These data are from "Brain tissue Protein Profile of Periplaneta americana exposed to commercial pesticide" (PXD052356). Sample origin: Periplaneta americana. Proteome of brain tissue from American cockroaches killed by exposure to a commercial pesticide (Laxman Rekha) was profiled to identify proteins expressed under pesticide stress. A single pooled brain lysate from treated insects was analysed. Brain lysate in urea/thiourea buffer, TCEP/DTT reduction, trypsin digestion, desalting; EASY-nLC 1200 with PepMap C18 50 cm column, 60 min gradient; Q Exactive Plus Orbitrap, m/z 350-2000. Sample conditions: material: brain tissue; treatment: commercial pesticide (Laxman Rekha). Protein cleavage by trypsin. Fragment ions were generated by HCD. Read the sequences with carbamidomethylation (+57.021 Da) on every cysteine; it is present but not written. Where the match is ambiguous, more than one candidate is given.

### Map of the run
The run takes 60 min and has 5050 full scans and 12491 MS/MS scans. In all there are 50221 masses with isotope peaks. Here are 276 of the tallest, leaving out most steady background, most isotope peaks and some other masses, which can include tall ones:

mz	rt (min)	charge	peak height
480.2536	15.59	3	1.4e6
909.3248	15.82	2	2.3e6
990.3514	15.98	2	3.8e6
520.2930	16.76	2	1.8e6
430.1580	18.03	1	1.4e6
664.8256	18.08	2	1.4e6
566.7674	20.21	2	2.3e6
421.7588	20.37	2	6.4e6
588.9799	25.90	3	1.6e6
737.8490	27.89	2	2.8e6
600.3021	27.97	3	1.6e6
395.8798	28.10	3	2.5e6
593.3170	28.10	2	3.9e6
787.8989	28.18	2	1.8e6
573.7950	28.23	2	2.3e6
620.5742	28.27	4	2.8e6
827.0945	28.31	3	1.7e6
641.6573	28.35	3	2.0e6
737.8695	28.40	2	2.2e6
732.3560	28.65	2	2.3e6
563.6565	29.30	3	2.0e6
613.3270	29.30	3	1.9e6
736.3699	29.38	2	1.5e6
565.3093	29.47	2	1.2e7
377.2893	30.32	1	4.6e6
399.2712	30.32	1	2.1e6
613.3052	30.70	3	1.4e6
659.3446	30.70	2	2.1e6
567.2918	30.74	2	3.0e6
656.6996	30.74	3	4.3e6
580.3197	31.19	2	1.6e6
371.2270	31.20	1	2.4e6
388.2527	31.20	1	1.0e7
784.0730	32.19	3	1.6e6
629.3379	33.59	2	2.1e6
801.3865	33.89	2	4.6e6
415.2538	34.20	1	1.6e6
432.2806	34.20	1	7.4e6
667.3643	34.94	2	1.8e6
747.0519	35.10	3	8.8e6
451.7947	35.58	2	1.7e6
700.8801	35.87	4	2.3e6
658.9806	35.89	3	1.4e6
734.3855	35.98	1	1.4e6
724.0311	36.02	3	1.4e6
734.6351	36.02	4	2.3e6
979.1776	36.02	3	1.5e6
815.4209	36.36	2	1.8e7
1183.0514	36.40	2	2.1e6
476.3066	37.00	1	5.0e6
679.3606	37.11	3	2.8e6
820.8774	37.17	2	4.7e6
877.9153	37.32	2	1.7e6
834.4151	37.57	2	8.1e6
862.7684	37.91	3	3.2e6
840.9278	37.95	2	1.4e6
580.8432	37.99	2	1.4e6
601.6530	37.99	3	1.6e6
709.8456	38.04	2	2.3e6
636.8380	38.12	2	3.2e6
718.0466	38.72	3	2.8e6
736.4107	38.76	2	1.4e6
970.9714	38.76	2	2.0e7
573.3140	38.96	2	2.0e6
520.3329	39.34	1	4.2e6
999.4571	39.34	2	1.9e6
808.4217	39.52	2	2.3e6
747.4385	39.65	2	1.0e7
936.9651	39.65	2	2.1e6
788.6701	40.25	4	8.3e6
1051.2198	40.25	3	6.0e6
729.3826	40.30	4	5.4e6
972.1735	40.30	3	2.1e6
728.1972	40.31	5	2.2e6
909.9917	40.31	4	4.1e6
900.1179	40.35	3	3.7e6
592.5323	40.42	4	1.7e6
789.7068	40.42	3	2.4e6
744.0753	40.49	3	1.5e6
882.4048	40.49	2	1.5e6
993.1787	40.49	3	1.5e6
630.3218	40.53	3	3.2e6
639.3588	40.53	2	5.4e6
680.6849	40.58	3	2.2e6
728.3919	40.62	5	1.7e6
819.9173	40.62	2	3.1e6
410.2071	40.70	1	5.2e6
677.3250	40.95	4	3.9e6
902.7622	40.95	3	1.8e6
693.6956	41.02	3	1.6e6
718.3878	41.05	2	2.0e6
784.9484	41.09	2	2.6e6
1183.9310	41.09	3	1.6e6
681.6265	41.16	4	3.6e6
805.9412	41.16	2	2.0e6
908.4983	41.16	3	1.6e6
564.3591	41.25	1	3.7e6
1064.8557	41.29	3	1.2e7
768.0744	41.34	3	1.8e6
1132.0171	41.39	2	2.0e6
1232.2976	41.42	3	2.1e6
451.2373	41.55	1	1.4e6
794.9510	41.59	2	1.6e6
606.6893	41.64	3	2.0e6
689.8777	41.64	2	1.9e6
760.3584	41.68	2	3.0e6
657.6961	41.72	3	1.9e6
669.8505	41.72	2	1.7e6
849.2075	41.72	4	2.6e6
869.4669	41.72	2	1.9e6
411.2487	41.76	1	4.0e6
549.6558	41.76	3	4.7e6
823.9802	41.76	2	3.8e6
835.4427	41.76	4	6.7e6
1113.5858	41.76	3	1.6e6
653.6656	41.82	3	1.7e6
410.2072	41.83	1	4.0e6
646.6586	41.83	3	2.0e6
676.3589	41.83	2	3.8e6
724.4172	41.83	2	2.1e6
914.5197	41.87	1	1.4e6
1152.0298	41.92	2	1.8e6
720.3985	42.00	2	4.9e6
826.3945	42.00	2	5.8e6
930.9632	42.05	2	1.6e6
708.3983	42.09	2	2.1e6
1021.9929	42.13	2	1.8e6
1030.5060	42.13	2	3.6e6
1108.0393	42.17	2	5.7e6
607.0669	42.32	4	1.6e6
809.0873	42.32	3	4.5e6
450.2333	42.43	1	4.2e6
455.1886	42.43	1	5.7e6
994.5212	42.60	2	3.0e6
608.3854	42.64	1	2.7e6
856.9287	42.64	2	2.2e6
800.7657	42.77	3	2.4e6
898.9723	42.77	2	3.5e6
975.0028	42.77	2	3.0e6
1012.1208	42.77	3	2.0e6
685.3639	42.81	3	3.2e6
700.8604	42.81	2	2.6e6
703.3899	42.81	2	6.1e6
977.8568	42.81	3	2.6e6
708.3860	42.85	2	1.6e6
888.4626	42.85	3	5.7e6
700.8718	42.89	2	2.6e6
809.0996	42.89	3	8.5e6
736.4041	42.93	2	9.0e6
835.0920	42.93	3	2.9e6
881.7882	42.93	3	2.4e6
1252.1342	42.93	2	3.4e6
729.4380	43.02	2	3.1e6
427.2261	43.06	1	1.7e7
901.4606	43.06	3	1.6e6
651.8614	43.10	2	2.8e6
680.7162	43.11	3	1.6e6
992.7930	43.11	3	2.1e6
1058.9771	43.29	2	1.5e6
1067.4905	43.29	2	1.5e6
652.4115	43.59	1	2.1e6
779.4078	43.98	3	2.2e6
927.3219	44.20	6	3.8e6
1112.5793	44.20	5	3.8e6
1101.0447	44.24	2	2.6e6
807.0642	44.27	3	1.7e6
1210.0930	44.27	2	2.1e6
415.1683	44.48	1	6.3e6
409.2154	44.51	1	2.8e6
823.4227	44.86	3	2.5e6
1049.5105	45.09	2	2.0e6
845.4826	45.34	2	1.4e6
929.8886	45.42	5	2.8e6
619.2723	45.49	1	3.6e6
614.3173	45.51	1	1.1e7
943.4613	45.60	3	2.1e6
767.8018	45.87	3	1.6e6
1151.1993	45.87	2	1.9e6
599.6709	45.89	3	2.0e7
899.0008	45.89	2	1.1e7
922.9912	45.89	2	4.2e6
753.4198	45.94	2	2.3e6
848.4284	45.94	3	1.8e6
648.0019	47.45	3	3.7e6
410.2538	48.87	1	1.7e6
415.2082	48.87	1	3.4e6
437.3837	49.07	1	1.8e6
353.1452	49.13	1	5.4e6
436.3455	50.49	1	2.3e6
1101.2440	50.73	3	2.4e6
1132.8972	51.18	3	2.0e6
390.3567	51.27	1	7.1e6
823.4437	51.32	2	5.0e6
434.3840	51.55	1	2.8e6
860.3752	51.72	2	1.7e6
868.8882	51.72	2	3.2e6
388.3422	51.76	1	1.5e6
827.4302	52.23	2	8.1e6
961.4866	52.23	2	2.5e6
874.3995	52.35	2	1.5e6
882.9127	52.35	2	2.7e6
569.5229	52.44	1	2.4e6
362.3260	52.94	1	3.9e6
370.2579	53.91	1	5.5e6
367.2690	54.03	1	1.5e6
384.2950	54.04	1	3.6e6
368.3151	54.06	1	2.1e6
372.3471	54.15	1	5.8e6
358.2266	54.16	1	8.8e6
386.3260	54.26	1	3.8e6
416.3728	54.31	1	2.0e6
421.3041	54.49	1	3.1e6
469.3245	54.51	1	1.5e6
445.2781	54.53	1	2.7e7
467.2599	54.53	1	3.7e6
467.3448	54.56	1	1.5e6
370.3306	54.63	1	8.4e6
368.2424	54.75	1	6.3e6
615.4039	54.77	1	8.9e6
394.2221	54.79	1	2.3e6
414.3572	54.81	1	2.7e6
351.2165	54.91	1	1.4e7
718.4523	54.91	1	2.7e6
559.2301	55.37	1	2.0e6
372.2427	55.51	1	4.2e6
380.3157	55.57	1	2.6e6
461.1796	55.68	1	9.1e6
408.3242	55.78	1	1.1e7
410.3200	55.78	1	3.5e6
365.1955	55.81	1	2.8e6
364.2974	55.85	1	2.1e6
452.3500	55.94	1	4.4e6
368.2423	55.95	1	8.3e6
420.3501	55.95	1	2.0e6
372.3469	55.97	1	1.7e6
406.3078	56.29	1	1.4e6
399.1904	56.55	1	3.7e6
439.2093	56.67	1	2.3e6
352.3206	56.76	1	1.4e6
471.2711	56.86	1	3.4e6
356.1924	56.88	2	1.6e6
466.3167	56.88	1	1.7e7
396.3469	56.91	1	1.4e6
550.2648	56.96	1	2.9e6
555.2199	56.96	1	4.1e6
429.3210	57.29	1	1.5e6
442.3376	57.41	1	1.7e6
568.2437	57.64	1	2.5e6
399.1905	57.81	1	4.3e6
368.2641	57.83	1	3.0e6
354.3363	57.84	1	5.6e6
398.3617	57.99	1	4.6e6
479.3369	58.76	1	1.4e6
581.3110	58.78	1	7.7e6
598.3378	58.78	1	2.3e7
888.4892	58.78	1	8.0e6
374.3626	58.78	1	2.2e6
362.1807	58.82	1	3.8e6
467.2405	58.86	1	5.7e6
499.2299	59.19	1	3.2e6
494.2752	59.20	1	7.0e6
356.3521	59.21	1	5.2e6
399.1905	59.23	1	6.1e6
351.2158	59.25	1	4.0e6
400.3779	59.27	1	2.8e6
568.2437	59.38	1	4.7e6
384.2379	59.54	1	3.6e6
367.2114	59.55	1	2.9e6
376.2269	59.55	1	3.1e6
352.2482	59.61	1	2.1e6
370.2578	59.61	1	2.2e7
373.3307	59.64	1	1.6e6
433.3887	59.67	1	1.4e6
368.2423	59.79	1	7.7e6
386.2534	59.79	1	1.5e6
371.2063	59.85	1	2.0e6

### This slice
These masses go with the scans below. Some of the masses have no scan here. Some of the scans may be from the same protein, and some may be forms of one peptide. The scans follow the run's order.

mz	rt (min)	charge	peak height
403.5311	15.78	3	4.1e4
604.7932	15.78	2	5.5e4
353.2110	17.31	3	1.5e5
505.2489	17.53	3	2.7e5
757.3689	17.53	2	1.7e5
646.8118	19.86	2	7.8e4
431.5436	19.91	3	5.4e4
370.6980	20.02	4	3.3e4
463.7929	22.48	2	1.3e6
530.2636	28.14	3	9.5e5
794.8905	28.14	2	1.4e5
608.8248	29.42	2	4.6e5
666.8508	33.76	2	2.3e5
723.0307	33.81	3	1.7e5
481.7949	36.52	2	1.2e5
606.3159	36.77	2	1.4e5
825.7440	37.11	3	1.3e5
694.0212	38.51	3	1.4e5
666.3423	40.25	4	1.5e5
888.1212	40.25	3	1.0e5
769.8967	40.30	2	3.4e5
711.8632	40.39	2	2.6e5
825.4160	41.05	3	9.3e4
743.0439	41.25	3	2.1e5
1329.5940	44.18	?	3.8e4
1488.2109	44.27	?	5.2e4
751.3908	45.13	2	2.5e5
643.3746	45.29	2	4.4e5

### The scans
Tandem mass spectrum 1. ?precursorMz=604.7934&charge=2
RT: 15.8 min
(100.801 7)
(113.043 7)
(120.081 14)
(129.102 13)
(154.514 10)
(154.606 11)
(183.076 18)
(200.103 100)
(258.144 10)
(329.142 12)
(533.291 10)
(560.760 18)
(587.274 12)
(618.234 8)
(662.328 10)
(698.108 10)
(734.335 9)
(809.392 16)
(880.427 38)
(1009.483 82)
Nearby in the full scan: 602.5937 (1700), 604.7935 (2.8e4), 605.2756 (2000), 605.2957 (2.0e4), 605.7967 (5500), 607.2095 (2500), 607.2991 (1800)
Proposed sequence: AQEAFEKEEK (99%)
Fragment annotation: 200.10 b2; 1009.48 y8; 880.43 y7; 183.08 b2-NH3; 560.76 y9-NH3++; 809.39 y6; 120.08 F immonium; 129.10 y1-H2O; 329.14 b3; 258.14 y2-H2O; 662.33 y5; 533.29 y4

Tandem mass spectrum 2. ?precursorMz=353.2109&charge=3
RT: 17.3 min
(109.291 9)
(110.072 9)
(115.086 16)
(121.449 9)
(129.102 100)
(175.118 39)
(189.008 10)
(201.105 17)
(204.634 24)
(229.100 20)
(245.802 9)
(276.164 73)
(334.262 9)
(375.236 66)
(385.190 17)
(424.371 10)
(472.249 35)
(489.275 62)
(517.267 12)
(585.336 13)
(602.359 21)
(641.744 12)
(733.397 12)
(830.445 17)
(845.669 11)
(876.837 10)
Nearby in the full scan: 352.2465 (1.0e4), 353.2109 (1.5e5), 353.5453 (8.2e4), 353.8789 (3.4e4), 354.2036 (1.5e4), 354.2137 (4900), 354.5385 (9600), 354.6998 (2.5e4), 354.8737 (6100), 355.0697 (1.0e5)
Proposed sequence: VKPMLNVTR (99%)
Fragment annotation: 276.16 y2; 375.24 y3; 489.28 y4; 175.12 y1; 472.25 y4-NH3; 602.36 y5; 229.10 int(PM); 830.45 y7; 201.11 int(PM-CO); 585.34 y5-NH3; 733.40 y6

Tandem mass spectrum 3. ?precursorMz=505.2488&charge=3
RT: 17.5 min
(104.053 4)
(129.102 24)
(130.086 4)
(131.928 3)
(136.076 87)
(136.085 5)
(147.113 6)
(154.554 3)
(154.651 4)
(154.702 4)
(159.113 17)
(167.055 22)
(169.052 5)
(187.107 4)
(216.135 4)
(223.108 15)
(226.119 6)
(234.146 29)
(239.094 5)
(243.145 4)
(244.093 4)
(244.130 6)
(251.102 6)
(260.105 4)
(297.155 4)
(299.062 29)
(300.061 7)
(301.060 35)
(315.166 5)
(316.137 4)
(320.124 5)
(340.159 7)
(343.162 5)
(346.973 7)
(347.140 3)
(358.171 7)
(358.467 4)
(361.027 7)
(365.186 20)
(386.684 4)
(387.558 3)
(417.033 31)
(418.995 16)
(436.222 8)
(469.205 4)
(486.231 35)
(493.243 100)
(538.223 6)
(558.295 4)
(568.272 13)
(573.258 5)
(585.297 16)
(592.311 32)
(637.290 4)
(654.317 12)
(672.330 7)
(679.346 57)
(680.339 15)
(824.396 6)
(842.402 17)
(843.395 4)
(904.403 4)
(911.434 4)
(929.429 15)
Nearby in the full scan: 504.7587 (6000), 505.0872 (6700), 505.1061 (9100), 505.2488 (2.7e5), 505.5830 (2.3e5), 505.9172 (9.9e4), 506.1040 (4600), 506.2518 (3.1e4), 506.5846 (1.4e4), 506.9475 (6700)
Proposed sequence: NKDQVSYSVGAMSK (99%)
Fragment annotation: 493.24 y5; 136.08 Y immonium; 679.35 y7; 486.23 b4; 592.31 y6; 234.15 y2; 129.10 y1-H2O; 365.19 y3; 159.11 int(VS-CO); 842.40 y8; 585.30 b5; 223.11 int(SY-CO); 929.43 y9; 568.27 b5-NH3; 654.32 b6-H2O; 436.22 y4; 340.16 b3-H2O; 358.17 b3; 672.33 b6; 147.11 y1; 226.12 b2-NH3; 244.13 int(KD); 251.10 int(SY); 824.40 y8-H2O; 343.16 int(DQV); 315.17 int(QVS); 216.14 y2-H2O; 104.05 M immonium; 260.11 int(GAM); 911.43 y9-H2O; 469.21 b4-NH3; 243.15 b2; 130.09 y1-NH3; 904.40 b8-H2O; 297.16 int(QVS-H2O); 244.09 int(DQ); 187.11 int(VS); 347.14 int(GAMS)

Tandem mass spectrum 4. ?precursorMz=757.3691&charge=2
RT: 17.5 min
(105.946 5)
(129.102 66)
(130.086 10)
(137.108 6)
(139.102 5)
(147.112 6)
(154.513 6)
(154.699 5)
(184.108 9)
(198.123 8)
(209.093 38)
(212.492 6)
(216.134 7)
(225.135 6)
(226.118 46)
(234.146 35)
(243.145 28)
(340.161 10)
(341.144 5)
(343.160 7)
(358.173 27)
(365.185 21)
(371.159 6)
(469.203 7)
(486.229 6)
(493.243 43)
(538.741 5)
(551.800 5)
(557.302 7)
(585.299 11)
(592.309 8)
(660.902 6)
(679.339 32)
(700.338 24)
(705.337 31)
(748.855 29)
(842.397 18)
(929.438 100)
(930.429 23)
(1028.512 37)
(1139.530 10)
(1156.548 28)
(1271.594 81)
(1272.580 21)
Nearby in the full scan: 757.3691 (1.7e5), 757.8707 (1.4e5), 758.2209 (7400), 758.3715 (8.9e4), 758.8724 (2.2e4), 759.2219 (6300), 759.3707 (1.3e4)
The same neutral mass as scan 3, at another charge and at about the same time. Recurring here: that scan's y1, y2, y3, y5, y6, y7, y8 and y9.
Proposed sequence: NKDQVSYSVGAMSK (99%)
Fragment annotation: 929.44 y9; 1271.59 y12; 129.10 y1-H2O; 226.12 b2-NH3; 493.24 y5; 1028.51 y10; 234.15 y2; 679.34 y7; 748.86 p-NH3++; 1156.55 y11; 243.15 b2; 358.17 b3; 700.34 y13++; 365.19 y3; 842.40 y8; 585.30 b5; 1139.53 y11-NH3; 340.16 b3-H2O; 130.09 y1-NH3; 592.31 y6; 216.13 y2-H2O; 557.30 a5; 343.16 int(DQV); 469.20 b4-NH3; 225.14 b2-H2O; 147.11 y1; 486.23 b4; 341.14 b3-NH3

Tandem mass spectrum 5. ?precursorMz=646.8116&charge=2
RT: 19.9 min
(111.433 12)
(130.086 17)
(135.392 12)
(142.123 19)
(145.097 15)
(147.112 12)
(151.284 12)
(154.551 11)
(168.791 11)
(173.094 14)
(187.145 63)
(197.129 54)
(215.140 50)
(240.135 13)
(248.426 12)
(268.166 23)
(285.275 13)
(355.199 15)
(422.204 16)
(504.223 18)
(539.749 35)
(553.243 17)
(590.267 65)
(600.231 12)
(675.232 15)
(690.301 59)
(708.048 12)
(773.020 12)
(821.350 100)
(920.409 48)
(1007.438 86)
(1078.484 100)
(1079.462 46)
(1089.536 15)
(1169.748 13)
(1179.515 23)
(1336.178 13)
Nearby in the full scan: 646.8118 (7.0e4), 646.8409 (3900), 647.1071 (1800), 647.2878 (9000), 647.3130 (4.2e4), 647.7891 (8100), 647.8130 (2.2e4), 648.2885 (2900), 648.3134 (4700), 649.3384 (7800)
Proposed sequence: ITASVMHMGSMK (99%)
Fragment annotation: 821.35 y7; 1078.48 y10; 1007.44 y9; 590.27 y11++; 187.15 a2; 690.30 y6; 197.13 b2-H2O; 215.14 b2; 920.41 y8; 539.75 y10++; 1179.52 y11; 268.17 b3-H2O; 504.22 y9++; 553.24 y5; 130.09 y1-NH3; 422.20 y4; 355.20 b4-H2O; 147.11 y1

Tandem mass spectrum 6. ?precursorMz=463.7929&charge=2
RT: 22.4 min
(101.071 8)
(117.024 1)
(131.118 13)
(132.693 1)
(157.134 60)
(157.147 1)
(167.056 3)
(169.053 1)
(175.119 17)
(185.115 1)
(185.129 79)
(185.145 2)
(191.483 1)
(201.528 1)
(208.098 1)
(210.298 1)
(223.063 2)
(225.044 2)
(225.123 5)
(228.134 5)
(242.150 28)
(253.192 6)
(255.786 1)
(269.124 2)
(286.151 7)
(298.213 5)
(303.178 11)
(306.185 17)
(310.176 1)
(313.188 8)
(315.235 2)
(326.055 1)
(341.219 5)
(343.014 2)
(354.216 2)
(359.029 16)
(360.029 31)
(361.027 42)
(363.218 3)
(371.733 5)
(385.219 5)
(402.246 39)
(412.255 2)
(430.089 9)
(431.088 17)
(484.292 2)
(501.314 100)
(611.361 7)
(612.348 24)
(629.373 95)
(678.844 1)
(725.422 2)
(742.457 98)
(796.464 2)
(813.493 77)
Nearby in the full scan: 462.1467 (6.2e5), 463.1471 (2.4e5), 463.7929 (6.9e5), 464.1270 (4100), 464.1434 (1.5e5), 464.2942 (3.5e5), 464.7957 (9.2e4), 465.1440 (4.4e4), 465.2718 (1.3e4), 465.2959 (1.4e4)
Proposed sequence: IALQVVQR (99%)
Fragment annotation: 501.31 y4; 742.46 y6; 629.37 y5; 185.13 b2; 813.49 y7; 157.13 a2; 402.25 y3; 242.15 int(LQ); 612.35 y5-NH3; 175.12 y1; 303.18 y2; 313.19 int(ALQ); 101.07 Q immonium; 286.15 y2-NH3; 228.13 int(QV); 341.22 int(LQV); 385.22 y3-NH3; 298.21 b3; 371.73 y6++; 363.22 y6-NH3++; 796.46 y7-NH3; 484.29 y4-NH3; 412.26 int(ALQV)

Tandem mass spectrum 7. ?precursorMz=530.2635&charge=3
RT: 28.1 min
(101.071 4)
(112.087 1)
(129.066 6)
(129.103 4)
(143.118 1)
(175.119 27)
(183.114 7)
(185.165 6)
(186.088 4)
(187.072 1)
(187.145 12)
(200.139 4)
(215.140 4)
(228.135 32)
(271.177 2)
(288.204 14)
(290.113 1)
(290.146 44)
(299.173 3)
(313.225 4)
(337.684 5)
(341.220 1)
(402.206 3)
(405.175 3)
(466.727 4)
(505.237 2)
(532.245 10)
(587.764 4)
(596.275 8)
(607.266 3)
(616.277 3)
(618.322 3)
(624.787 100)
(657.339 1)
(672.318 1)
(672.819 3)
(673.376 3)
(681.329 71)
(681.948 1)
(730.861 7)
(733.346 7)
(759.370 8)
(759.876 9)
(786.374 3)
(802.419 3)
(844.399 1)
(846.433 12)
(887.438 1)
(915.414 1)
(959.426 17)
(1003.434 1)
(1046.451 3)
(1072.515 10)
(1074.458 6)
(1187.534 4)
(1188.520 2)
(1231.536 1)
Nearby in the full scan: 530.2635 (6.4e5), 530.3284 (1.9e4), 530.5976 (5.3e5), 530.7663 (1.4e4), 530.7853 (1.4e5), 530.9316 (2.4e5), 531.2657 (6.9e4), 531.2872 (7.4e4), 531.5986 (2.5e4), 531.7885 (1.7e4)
Proposed sequence: AGVLGQMEELRDDR (99%)
Fragment annotation: 624.79 y10++; 681.33 y11++; 290.15 y2; 228.14 b3; 175.12 y1; 532.25 y8++; 759.88 y13++ isotope; 596.28 y9++; 759.37 y13++; 730.86 y12++; 129.07 b2; 337.68 y5++; 186.09 int(GQ); 101.07 a2; 200.14 a3; 313.23 a4; 466.73 y7++; 587.76 y9-NH3++; 672.82 y11-NH3++; 405.18 y3; 616.28 y10-NH3++; 1046.45 y8-NH3; 299.17 int(LGQ); 402.21 y6++; 657.34 b7; 672.32 y11-H2O++; 112.09 R-NH3 immonium; 341.22 b4; 1231.54 y10-NH3

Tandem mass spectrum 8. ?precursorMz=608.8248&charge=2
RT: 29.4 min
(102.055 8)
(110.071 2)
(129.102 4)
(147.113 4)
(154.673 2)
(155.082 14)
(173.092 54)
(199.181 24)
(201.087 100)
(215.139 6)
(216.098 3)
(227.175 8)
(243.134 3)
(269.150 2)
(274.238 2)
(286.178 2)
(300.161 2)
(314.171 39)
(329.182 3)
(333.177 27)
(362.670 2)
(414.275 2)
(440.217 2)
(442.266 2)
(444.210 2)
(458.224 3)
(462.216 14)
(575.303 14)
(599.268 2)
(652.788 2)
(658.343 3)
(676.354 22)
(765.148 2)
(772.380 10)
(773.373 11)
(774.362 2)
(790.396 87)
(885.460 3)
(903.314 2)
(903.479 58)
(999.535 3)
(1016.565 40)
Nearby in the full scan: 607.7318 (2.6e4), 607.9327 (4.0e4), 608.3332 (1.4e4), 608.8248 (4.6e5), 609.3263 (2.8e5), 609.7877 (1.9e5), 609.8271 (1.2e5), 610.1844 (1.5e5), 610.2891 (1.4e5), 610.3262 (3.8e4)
Proposed sequence: AELLNTLEGEK (99%)
Fragment annotation: 201.09 b2; 790.40 y7; 903.48 y8; 173.09 a2; 1016.57 y9; 314.17 b3; 333.18 y3; 199.18 int(LL-CO); 676.35 y6; 462.22 y4; 575.30 y5; 773.37 y7-NH3; 772.38 y7-H2O; 102.06 E immonium; 227.18 int(LL); 215.14 int(TL); 147.11 y1; 129.10 y1-H2O; 999.54 y9-NH3; 885.46 y8-H2O; 329.18 int(LNT); 216.10 int(NT); 243.13 int(EL); 658.34 y6-H2O; 458.22 int(NTLE); 286.18 a3; 444.21 y4-H2O; 442.27 int(LLNT)

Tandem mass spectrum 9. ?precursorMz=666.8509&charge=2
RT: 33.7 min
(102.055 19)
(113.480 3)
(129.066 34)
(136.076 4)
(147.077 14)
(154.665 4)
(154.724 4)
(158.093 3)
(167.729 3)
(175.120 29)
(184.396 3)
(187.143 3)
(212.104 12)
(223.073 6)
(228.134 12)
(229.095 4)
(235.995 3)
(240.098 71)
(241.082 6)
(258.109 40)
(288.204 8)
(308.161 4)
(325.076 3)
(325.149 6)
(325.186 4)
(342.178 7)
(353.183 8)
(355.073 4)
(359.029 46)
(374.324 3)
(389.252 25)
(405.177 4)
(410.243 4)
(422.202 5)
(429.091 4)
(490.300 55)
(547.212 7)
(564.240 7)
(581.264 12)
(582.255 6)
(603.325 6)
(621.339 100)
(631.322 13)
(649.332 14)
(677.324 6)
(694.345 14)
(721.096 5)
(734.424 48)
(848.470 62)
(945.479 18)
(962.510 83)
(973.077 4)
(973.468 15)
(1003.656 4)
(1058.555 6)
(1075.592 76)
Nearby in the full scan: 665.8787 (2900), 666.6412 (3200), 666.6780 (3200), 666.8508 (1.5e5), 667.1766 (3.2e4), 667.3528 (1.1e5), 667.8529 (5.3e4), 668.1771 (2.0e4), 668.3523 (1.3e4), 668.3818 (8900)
Proposed sequence: EQLNNLMTTLR (99%)
Fragment annotation: 621.34 y5; 962.51 y8; 1075.59 y9; 240.10 b2-H2O; 848.47 y7; 490.30 y4; 734.42 y6; 258.11 b2; 175.12 y1; 389.25 y3; 102.06 a1; 945.48 y8-NH3; 228.13 int(LN); 581.26 b5-H2O; 353.18 b3-H2O; 288.20 y2; 342.18 int(LNN); 582.26 b5-NH3; 603.33 y5-H2O; 241.08 b2-NH3; 229.10 int(NN); 158.09 y1-NH3

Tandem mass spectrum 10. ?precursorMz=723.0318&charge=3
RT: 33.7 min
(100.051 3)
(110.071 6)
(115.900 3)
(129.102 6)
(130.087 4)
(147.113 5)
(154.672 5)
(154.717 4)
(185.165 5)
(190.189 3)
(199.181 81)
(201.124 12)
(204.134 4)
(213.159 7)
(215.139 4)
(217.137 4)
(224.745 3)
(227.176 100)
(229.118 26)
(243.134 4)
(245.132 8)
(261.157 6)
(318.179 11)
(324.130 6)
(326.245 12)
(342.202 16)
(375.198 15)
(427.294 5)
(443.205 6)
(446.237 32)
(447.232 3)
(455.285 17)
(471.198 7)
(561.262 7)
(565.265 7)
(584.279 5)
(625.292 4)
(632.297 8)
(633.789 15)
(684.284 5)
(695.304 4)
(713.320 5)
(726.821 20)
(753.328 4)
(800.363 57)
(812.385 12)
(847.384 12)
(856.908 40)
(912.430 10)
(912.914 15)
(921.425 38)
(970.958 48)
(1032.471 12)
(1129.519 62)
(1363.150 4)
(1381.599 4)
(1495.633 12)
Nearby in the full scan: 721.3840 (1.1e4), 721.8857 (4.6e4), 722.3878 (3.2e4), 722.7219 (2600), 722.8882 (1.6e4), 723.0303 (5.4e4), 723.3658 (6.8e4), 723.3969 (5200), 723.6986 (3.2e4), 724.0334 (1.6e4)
Proposed sequence: LLVEIFADHPGQSGAADAGGGGK (99%)
Fragment annotation: 227.18 b2; 199.18 a2; 1129.52 y14; 800.36 y18++; 970.96 y21++; 856.91 y19++; 921.43 y20++; 446.24 y6; 229.12 int(VE); 726.82 y17++; 455.29 b4; 342.20 int(LVE); 912.91 y20-NH3++; 633.79 y15++; 375.20 y5; 326.25 b3; 847.38 y11; 1032.47 y13; 201.12 int(VE-CO); 318.18 y4; 912.43 y20-H2O++; 632.30 y8; 471.20 int(FADH); 561.26 y7; 213.16 int(LV); 565.27 y14++; 110.07 H immonium; 261.16 y3; 324.13 int(ADH); 129.10 y1-H2O; 185.17 int(LV-CO); 427.29 a4; 147.11 y1; 130.09 y1-NH3; 215.14 int(EI-CO); 243.13 int(EI); 625.29 y15-NH3++; 1381.60 y16; 204.13 y2

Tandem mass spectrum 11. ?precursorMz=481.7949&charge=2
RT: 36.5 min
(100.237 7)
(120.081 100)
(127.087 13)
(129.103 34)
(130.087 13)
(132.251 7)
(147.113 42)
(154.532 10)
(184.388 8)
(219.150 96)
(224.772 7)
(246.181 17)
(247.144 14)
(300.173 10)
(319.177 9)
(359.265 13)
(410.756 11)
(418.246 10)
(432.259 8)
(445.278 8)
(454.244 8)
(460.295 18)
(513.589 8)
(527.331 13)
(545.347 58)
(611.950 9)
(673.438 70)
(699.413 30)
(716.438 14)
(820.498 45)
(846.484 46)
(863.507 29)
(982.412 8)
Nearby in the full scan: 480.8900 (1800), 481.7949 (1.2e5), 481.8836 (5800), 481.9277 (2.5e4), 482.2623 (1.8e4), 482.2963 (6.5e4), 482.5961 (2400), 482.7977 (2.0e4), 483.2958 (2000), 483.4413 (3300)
Proposed sequence: VFK[Carbamyl]WLVK (90%)
Fragment annotation: 120.08 F immonium; 219.15 a2; 545.35 y4; 846.48 y6-NH3; 147.11 y1; 129.10 y1-H2O; 699.41 y5-NH3; 863.51 y6; 246.18 y2; 716.44 y5; 247.14 b2; 359.27 y3; 130.09 y1-NH3; 527.33 y4-H2O; 300.17 int(WL); 418.25 b3; 319.18 int(FK[Carbamyl]); 432.26 y6++

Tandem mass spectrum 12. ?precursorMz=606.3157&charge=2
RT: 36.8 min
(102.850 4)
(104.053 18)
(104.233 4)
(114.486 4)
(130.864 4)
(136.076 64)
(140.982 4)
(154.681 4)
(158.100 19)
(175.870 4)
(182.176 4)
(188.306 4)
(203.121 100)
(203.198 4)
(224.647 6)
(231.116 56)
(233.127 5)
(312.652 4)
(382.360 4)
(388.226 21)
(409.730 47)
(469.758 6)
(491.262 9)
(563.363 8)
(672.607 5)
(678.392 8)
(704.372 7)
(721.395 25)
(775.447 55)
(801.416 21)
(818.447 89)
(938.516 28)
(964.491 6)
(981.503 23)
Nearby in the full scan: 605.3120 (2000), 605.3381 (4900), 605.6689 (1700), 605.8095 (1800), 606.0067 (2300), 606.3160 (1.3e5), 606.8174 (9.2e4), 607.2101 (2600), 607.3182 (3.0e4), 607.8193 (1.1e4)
Proposed sequence: MVYPDFK[Carbamyl]LR (25%)
Fragment annotation: 203.12 a2; 818.45 y6; 136.08 Y immonium; 231.12 b2; 409.73 y6++; 721.40 y5; 981.50 y7; 801.42 y6-NH3; 104.05 M immonium; 491.26 y7++; 704.37 y5-NH3; 964.49 y7-NH3

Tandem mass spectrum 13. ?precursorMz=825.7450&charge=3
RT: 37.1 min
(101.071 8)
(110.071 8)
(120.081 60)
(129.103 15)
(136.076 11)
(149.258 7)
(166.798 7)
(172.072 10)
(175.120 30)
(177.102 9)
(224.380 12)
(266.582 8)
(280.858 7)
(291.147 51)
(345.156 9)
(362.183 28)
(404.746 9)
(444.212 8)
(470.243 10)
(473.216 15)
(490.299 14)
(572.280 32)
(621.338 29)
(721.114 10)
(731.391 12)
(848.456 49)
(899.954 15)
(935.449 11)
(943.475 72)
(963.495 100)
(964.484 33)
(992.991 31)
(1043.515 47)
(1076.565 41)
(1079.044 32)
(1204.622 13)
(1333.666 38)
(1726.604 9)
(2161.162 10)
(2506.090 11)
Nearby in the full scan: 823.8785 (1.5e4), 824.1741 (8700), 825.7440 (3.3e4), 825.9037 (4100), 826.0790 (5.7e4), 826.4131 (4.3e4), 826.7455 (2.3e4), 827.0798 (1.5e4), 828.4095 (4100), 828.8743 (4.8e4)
Compared with scan 9, this peptide measures about 1142.53 Da heavier. Recurring here: scan 9's y1, y4, y5 and y7.
Proposed sequence: GGGFATVSSSYKEQLN[Deamidated]NLMTTLR (98%)
Fragment annotation: 963.50 y8; 943.48 y16++; 120.08 F immonium; 848.46 y7; 1043.52 y18++; 1076.57 y9; 1333.67 y11; 1079.04 y19++; 572.28 b7-H2O; 992.99 y17++; 175.12 y1; 621.34 y5; 473.22 b6-H2O; 899.95 y15++; 490.30 y4; 1204.62 y10; 731.39 y12++; 136.08 Y immonium; 172.07 b3; 101.07 Q immonium

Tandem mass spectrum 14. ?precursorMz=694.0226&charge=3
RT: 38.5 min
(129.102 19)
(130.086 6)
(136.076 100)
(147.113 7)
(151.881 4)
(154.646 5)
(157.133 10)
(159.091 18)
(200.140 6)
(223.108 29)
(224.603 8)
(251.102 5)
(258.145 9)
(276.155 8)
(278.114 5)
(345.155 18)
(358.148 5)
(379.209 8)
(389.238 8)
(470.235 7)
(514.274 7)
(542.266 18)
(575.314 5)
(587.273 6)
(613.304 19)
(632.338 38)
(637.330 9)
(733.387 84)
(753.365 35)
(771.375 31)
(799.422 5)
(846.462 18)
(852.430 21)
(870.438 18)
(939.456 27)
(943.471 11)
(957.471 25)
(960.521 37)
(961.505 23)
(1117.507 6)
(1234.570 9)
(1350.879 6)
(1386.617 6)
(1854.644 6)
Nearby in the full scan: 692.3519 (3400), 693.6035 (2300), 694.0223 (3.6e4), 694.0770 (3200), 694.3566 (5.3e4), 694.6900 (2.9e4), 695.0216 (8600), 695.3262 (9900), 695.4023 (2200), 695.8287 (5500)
Proposed sequence: AIGHYAGTVSYNITGWLEK (99%)
Fragment annotation: 136.08 Y immonium; 733.39 y6; 632.34 y5; 960.52 y8; 753.37 b15++; 771.38 b8; 223.11 int(SY-CO); 939.46 b10-H2O; 957.47 b10; 852.43 b9-H2O; 129.10 y1-H2O; 613.30 b6; 870.44 b9; 345.16 int(TGW); 159.09 W immonium; 846.46 y7; 542.27 b5; 943.47 y8-NH3; 157.13 a2; 258.15 y2-H2O; 1234.57 b12; 276.16 y2; 389.24 y3; 379.21 b4; 147.11 y1; 470.24 b10-H2O++; 514.27 a5; 130.09 y1-NH3; 575.31 y4; 251.10 int(SY); 358.15 int(GHY); 278.11 int(YN)

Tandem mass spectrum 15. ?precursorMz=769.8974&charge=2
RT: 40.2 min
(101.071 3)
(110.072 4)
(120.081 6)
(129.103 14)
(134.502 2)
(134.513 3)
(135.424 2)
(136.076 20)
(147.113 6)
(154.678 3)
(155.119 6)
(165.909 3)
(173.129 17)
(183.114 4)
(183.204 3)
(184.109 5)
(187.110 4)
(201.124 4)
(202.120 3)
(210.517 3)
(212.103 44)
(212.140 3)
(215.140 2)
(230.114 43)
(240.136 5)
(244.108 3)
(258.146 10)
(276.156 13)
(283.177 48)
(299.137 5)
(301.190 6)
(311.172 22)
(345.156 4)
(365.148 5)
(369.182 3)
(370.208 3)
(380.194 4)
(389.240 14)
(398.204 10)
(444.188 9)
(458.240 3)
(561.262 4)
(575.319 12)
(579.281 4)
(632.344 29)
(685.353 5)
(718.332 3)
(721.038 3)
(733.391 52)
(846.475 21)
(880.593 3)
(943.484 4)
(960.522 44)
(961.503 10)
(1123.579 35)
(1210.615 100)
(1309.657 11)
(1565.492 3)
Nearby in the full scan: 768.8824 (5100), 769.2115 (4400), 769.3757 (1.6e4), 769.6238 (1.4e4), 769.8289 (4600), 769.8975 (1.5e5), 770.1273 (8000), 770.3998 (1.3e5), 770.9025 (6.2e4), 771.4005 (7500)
Against scan 14, this peptide measures about 541.27 Da lighter. The peaks in common include that scan's y1, y2, y3, y4, y5, y6, y7 and y8. Moved by the same mass: that scan's b8 to 230.11 (b3 here).
Proposed sequence: AGTVSYNITGWLEK (99%)
Fragment annotation: 1210.62 y10; 733.39 y6; 960.52 y8; 212.10 b3-H2O; 230.11 b3; 1123.58 y9; 632.34 y5; 311.17 b4-H2O; 846.48 y7; 136.08 Y immonium; 173.13 int(TV-CO); 129.10 y1-H2O; 389.24 y3; 276.16 y2; 575.32 y4; 398.20 b5-H2O; 258.15 y2-H2O; 147.11 y1; 365.15 int(SYN); 345.16 int(TGW); 201.12 int(TV); 561.26 b6-H2O; 579.28 b6; 183.11 int(TV-H2O); 943.48 y8-NH3; 187.11 int(VS); 202.12 a3; 101.07 a2; 458.24 int(ITGW); 244.11 int(GW); 215.14 int(IT)

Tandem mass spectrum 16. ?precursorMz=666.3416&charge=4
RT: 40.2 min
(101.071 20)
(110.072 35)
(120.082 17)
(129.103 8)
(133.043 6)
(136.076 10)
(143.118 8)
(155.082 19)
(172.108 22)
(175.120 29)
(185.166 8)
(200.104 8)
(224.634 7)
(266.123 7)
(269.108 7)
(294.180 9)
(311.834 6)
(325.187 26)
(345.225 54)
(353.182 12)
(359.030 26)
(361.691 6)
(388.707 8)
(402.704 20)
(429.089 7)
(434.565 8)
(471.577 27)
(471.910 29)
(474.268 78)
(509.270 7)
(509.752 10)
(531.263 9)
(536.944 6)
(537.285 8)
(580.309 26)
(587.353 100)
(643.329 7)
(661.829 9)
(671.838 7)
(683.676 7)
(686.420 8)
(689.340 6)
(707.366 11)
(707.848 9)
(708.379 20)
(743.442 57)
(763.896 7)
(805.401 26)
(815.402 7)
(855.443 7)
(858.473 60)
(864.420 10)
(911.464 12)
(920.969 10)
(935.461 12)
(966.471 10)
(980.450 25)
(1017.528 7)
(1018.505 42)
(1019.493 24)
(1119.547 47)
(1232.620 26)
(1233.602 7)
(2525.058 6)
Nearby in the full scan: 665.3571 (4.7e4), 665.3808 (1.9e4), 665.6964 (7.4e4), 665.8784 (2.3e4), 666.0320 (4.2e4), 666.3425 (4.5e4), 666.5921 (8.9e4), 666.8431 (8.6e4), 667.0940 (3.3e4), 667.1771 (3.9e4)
Proposed sequence: QAGLIDSHLVMHQLTCN[Deamidated]GVLEGIR (99%)
Fragment annotation: 587.35 y5; 474.27 y4; 858.47 y8; 743.44 y7; 345.23 y3; 1119.55 y10; 1018.51 y9; 110.07 H immonium; 175.12 y1; 580.31 b6-H2O; 1232.62 y11; 980.45 b18-NH3++; 172.11 a2; 101.07 a1; 402.70 b8-H2O++; 353.18 b4-NH3; 864.42 y15++; 509.75 y9++; 920.97 y16++; 661.83 p-H2O++++; 294.18 y5++; 200.10 b2; 686.42 y6; 509.27 b10-NH3++; 1017.53 b10-NH3; 763.90 b14-NH3++; 671.84 y12-H2O++; 266.12 int(HQ); 269.11 int(MH); 643.33 b12-NH3++; 133.04 C(cam) immonium

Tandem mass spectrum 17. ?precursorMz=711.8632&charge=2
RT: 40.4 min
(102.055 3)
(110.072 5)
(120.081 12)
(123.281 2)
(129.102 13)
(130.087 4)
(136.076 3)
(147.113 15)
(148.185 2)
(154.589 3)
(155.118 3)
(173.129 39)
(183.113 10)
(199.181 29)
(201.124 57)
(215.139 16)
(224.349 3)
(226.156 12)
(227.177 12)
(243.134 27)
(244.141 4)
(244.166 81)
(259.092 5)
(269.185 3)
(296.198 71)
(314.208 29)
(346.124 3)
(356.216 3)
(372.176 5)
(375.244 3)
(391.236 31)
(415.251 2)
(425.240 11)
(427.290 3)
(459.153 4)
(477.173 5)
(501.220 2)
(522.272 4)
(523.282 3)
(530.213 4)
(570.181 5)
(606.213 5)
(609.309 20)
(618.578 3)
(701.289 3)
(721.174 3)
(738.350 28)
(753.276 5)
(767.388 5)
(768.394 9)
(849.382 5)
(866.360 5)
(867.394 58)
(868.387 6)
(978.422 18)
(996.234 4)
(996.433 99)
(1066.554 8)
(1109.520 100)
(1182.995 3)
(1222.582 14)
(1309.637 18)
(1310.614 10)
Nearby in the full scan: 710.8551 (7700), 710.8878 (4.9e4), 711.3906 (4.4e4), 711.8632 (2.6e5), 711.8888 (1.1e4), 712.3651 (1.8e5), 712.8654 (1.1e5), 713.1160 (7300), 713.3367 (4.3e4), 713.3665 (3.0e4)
Proposed sequence: LSILEEESMFPK (99%)
Fragment annotation: 1109.52 y9; 996.43 y8; 244.17 y2; 296.20 b3-H2O; 867.39 y7; 201.12 b2; 173.13 a2; 391.24 y3; 314.21 b3; 199.18 int(IL-CO); 738.35 y6; 243.13 int(LE); 609.31 y5; 1309.64 y11; 978.42 y8-H2O; 215.14 int(LE-CO); 147.11 y1; 129.10 y1-H2O; 226.16 y2-H2O; 120.08 F immonium; 227.18 int(IL); 183.11 b2-H2O; 259.09 int(EE); 849.38 y7-H2O; 372.18 int(LEE); 130.09 y1-NH3; 522.27 y4; 356.22 int(ILE); 346.12 int(EES); 102.06 E immonium; 427.29 b4; 501.22 int(LEEE)

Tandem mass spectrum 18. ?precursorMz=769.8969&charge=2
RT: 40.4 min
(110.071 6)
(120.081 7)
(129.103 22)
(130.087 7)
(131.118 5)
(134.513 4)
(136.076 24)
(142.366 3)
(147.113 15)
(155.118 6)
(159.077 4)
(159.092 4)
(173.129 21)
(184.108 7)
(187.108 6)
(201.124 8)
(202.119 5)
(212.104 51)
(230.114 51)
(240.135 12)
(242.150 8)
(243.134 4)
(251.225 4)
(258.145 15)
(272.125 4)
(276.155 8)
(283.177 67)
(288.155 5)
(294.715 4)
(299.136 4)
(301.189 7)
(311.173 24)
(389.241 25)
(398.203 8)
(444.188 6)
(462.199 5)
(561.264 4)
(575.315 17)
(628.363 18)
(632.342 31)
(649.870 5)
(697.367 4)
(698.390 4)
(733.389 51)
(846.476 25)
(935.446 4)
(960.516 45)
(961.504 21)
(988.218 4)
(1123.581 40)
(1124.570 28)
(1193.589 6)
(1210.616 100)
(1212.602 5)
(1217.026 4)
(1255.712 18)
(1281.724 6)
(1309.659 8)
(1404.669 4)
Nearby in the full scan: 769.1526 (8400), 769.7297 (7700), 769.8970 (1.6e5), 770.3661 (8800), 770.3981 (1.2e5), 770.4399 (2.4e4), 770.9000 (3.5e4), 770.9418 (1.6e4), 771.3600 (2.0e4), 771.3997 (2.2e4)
The same precursor as scan 15 and at about the same time. Shared peaks include scan 15's y3, y4, y5, y6, y7, y8, y9 and y10.
Proposed sequence: AGTVSYNITGWLEK (99%)
Fragment annotation: 1210.62 y10; 230.11 b3; 733.39 y6; 212.10 b3-H2O; 960.52 y8; 1123.58 y9; 632.34 y5; 389.24 y3; 846.48 y7; 311.17 b4-H2O; 136.08 Y immonium; 129.10 y1-H2O; 173.13 int(TV-CO); 575.32 y4; 147.11 y1; 258.15 y2-H2O; 398.20 b5-H2O; 276.16 y2; 201.12 int(TV); 130.09 y1-NH3; 1193.59 y10-NH3; 187.11 int(VS); 202.12 a3; 288.16 int(TVS); 159.09 W immonium; 243.13 int(LE); 159.08 int(GT); 561.26 b6-H2O

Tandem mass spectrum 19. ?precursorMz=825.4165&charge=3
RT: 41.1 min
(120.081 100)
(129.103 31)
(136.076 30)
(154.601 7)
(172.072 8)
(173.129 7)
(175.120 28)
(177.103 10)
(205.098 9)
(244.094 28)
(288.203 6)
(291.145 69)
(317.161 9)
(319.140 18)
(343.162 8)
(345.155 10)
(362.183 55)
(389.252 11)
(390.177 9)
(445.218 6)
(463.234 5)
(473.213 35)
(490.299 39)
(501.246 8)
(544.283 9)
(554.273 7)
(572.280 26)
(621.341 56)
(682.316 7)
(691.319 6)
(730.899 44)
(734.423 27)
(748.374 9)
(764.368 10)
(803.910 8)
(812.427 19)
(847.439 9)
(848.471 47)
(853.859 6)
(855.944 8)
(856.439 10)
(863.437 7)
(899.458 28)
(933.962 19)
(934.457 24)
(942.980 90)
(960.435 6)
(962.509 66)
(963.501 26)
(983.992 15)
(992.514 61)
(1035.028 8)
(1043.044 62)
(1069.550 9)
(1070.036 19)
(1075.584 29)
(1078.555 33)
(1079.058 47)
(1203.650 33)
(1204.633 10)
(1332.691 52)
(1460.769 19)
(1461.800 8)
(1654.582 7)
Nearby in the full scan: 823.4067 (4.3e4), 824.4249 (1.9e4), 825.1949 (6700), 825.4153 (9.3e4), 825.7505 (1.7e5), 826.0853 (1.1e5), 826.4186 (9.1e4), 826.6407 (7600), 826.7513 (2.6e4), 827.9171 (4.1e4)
Relative to scan 13, the neutral mass is about 0.99 Da lighter. Shared peaks include scan 13's b3, y1, y4, y5 and y7. Shifted by that mass, divided by the ion's charge: scan 13's y8 to 962.51, y9 to 1075.58, y10 to 1203.65, y11 to 1332.69, y12++ to 730.90.
Proposed sequence: GGGFATVSSSYKEQLNNLMTTLR (99%)
Fragment annotation: 120.08 F immonium; 942.98 y16++; 291.15 a4; 962.51 y8; 1043.04 y18++; 992.51 y17++; 621.34 y5; 362.18 a5; 1332.69 y11; 1079.06 y19++ isotope; 848.47 y7; 730.90 y12++; 490.30 y4; 473.21 b6-H2O; 1203.65 y10; 1078.56 y19++; 136.08 Y immonium; 1075.58 y9; 899.46 y15++; 175.12 y1; 734.42 y6; 572.28 b7-H2O; 934.46 y16-NH3++; 812.43 y13++; 1460.77 y12; 933.96 y16-H2O++; 1070.04 y19-NH3++; 319.14 b4; 983.99 y17-NH3++; 389.25 y3; 856.44 y14++ isotope; 764.37 b9; 177.10 int(GF-CO); 390.18 b5; 205.10 int(GF); 847.44 y14-NH3++; 1069.55 y19-H2O++; 803.91 y13-NH3++; 172.07 b3; 855.94 y14++; 288.20 y2; 691.32 b14-H2O++

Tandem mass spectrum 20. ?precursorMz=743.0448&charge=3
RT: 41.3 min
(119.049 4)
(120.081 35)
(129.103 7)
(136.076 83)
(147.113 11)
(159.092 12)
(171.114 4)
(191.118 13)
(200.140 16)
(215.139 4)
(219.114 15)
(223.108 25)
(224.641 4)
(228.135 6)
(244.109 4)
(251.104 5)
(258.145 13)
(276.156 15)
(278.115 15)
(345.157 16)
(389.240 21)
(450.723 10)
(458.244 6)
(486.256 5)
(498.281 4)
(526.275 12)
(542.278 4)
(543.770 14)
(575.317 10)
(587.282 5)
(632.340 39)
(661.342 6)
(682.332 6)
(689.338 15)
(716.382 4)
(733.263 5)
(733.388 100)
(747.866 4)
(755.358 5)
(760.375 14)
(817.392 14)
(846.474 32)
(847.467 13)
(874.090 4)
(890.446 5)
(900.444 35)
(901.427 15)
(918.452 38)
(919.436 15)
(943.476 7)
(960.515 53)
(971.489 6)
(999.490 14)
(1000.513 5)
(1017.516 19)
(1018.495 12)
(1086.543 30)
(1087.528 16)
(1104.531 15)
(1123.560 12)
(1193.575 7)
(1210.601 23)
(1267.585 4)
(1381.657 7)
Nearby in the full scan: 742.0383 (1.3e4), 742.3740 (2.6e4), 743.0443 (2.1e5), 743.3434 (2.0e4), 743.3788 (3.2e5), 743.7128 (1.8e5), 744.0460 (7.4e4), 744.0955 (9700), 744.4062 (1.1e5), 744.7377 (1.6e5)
Relative to scan 14, the neutral mass is about 147.07 Da heavier. Shared peaks include scan 14's y1, y2, y3, y4, y5, y6, y7 and y8. Moved by the same mass: that scan's b4 to 526.28 (b5 here), b5 to 689.34 (b6 here), b6 to 760.38 (b7 here), b8 to 918.45 (b9 here), b9 to 1017.52 (b10 here).
Proposed sequence: FAIGHYAGTVSYNITGWLEK (99%)
Fragment annotation: 733.39 y6; 136.08 Y immonium; 960.52 y8; 632.34 y5; 918.45 b9; 900.44 b9-H2O; 120.08 F immonium; 846.47 y7; 1086.54 b11-H2O; 223.11 int(SY-CO); 1210.60 y10; 389.24 y3; 1017.52 b10; 345.16 int(TGW); 200.14 int(NI-CO); 219.11 b2; 1104.53 b11; 689.34 b6; 276.16 y2; 278.12 int(YN); 760.38 b7; 817.39 b8; 543.77 b11-H2O++; 999.49 b10-H2O; 191.12 a2; 258.15 y2-H2O; 526.28 b5; 1123.56 y9; 159.09 W immonium; 147.11 y1; 575.32 y4; 450.72 b9-H2O++; 1193.58 y10-NH3; 1381.66 b13; 943.48 y8-NH3; 129.10 y1-H2O; 661.34 a6; 682.33 b13-H2O++; 228.14 int(NI); 251.10 int(SY); 890.45 a9; 244.11 int(GW); 215.14 int(IT); 747.87 b14++; 498.28 a5; 171.11 int(IG)

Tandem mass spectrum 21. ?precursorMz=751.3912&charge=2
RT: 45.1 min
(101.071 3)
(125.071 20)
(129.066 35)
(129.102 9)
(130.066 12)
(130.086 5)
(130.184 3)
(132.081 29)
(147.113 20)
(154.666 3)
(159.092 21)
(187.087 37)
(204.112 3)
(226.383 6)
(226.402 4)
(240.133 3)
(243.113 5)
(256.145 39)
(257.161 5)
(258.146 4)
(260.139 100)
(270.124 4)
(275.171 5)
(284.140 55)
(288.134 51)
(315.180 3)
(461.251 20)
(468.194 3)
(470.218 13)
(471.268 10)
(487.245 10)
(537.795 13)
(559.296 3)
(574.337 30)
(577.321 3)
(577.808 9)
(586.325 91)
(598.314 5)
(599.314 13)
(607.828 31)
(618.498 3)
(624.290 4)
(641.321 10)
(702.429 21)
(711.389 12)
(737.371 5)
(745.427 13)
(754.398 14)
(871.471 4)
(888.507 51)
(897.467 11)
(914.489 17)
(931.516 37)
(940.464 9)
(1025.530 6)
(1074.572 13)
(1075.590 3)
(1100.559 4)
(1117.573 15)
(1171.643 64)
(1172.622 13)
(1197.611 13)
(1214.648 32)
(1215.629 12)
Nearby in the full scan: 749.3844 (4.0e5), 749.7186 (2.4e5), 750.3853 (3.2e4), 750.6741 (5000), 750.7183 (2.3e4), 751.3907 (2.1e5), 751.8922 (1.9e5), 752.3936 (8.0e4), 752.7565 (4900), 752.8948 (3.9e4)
Proposed sequence: unassigned

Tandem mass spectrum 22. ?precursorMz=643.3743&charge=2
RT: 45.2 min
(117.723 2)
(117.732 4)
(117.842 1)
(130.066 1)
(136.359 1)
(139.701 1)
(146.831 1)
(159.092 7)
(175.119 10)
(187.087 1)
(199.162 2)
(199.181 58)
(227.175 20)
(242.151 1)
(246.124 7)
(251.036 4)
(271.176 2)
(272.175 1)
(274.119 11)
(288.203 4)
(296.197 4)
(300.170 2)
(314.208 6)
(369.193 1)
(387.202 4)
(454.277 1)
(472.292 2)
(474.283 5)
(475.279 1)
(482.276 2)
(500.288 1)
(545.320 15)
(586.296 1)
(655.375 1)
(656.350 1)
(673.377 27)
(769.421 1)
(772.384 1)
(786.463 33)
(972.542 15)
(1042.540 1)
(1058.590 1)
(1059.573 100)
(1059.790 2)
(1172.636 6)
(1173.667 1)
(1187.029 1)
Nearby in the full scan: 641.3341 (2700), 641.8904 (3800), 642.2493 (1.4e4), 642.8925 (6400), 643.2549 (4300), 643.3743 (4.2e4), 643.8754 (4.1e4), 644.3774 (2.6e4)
Proposed sequence: IISWLQAWIR (99%)
Fragment annotation: 1059.57 y8; 199.18 a2; 786.46 y6; 673.38 y5; 227.18 b2; 545.32 y4; 972.54 y7; 274.12 int(SW); 175.12 y1; 159.09 W immonium; 246.12 int(SW-CO); 314.21 b3; 474.28 y3; 387.20 int(ISW); 296.20 b3-H2O; 288.20 y2; 472.29 a4; 482.28 b4-H2O; 300.17 int(WL); 271.18 y2-NH3; 1042.54 y8-NH3; 272.18 int(WL-CO); 656.35 y5-NH3; 242.15 int(LQ); 369.19 int(ISW-H2O); 500.29 b4

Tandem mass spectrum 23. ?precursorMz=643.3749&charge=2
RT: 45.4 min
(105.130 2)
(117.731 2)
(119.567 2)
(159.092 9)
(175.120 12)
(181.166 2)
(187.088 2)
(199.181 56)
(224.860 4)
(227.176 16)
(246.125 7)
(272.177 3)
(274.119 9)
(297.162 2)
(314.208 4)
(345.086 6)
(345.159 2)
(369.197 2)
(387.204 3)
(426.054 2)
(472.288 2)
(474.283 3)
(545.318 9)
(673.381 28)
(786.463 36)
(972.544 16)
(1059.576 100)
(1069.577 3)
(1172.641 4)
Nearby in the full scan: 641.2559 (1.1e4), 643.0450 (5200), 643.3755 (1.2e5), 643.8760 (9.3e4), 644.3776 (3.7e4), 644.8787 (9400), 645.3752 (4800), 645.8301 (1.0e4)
Same precursor as scan 22 and at about the same time. The peaks in common include scan 22's b3, y1, y3, y4, y5, y6, y7 and y8.
Proposed sequence: IISWLQAWIR (99%)
Fragment annotation: 1059.58 y8; 199.18 a2; 786.46 y6; 673.38 y5; 972.54 y7; 227.18 b2; 175.12 y1; 545.32 y4; 274.12 int(SW); 159.09 W immonium; 246.13 int(SW-CO); 314.21 b3; 387.20 int(ISW); 474.28 y3

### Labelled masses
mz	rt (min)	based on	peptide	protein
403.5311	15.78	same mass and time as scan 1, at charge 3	AQEAFEKEEK	Myosin heavy chain, muscle (A0ABQ8SHU0)
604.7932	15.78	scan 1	AQEAFEKEEK	Myosin heavy chain, muscle (A0ABQ8SHU0)
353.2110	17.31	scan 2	VKPMLNVTR	Myosin heavy chain, muscle (A0ABQ8SHU0)
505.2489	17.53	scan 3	NKDQVSYSVGAMSK	Myosin heavy chain, muscle (A0ABQ8SHU0)
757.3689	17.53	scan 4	NKDQVSYSVGAMSK	Myosin heavy chain, muscle (A0ABQ8SHU0)
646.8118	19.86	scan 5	ITASVMHMGSMK	Myosin heavy chain, muscle (A0ABQ8SHU0)
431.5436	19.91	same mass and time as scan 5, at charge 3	ITASVMHMGSMK	Myosin heavy chain, muscle (A0ABQ8SHU0)
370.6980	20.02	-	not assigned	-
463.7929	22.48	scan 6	IALQVVQR	Myosin heavy chain, muscle (A0ABQ8SHU0)
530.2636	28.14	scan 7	AGVLGQMEELRDDR	Myosin heavy chain, muscle (A0ABQ8SHU0)
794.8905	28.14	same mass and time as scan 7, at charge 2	AGVLGQMEELRDDR	Myosin heavy chain, muscle (A0ABQ8SHU0)
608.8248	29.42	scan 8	AELLNTLEGEK	Myosin heavy chain, muscle (A0ABQ8SHU0)
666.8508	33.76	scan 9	EQLNNLMTTLR	Myosin heavy chain, muscle (A0ABQ8SHU0)
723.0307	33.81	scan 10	LLVEIFADHPGQSGAADAGGGGK	Myosin heavy chain, muscle (A0ABQ8SHU0)
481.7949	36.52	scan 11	VFK[Carbamyl]WLVK	Myosin heavy chain, muscle (A0ABQ8SHU0)
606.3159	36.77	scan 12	MVYPDFK[Carbamyl]LR (only a guess)	Myosin heavy chain, muscle (A0ABQ8SHU0), if the peptide is right
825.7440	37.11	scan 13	GGGFATVSSSYKEQLN[Deamidated]NLMTTLR	Myosin heavy chain, muscle (A0ABQ8SHU0)
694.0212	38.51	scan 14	AIGHYAGTVSYNITGWLEK	Myosin heavy chain, muscle (A0ABQ8SHU0)
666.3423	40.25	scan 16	QAGLIDSHLVMHQLTCN[Deamidated]GVLEGIR	Myosin heavy chain, muscle (A0ABQ8SHU0)
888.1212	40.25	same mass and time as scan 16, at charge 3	QAGLIDSHLVMHQLTCN[Deamidated]GVLEGIR	Myosin heavy chain, muscle (A0ABQ8SHU0)
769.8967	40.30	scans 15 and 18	AGTVSYNITGWLEK	Myosin heavy chain, muscle (A0ABQ8SHU0)
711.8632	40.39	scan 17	LSILEEESMFPK	Myosin heavy chain, muscle (A0ABQ8SHU0)
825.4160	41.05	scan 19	GGGFATVSSSYKEQLNNLMTTLR	Myosin heavy chain, muscle (A0ABQ8SHU0)
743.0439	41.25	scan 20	FAIGHYAGTVSYNITGWLEK	Myosin heavy chain, muscle (A0ABQ8SHU0)
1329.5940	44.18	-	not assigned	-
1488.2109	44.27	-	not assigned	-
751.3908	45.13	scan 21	not assigned	-
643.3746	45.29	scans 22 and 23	IISWLQAWIR	Myosin heavy chain, muscle (A0ABQ8SHU0)

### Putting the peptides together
- Scans 1, 2, 3, 4, 5, 6, 7, 8, 9, 10, 11, 13, 14, 15, 16, 17, 18, 19, 20, 22 and 23: 17 peptides of Myosin heavy chain, muscle (ANN_16030, A0ABQ8SHU0). These scans cover residues 558-569, 622-635, 641-647, 1031-1042, 1078-1097, 1117-1139, 1193-1215, 1232-1255, 1317-1330, 1334-1343, 1382-1389, 1409-1417, 1432-1441 and 1458-1468 of its 2648 residues. Scan 12 may belong here too.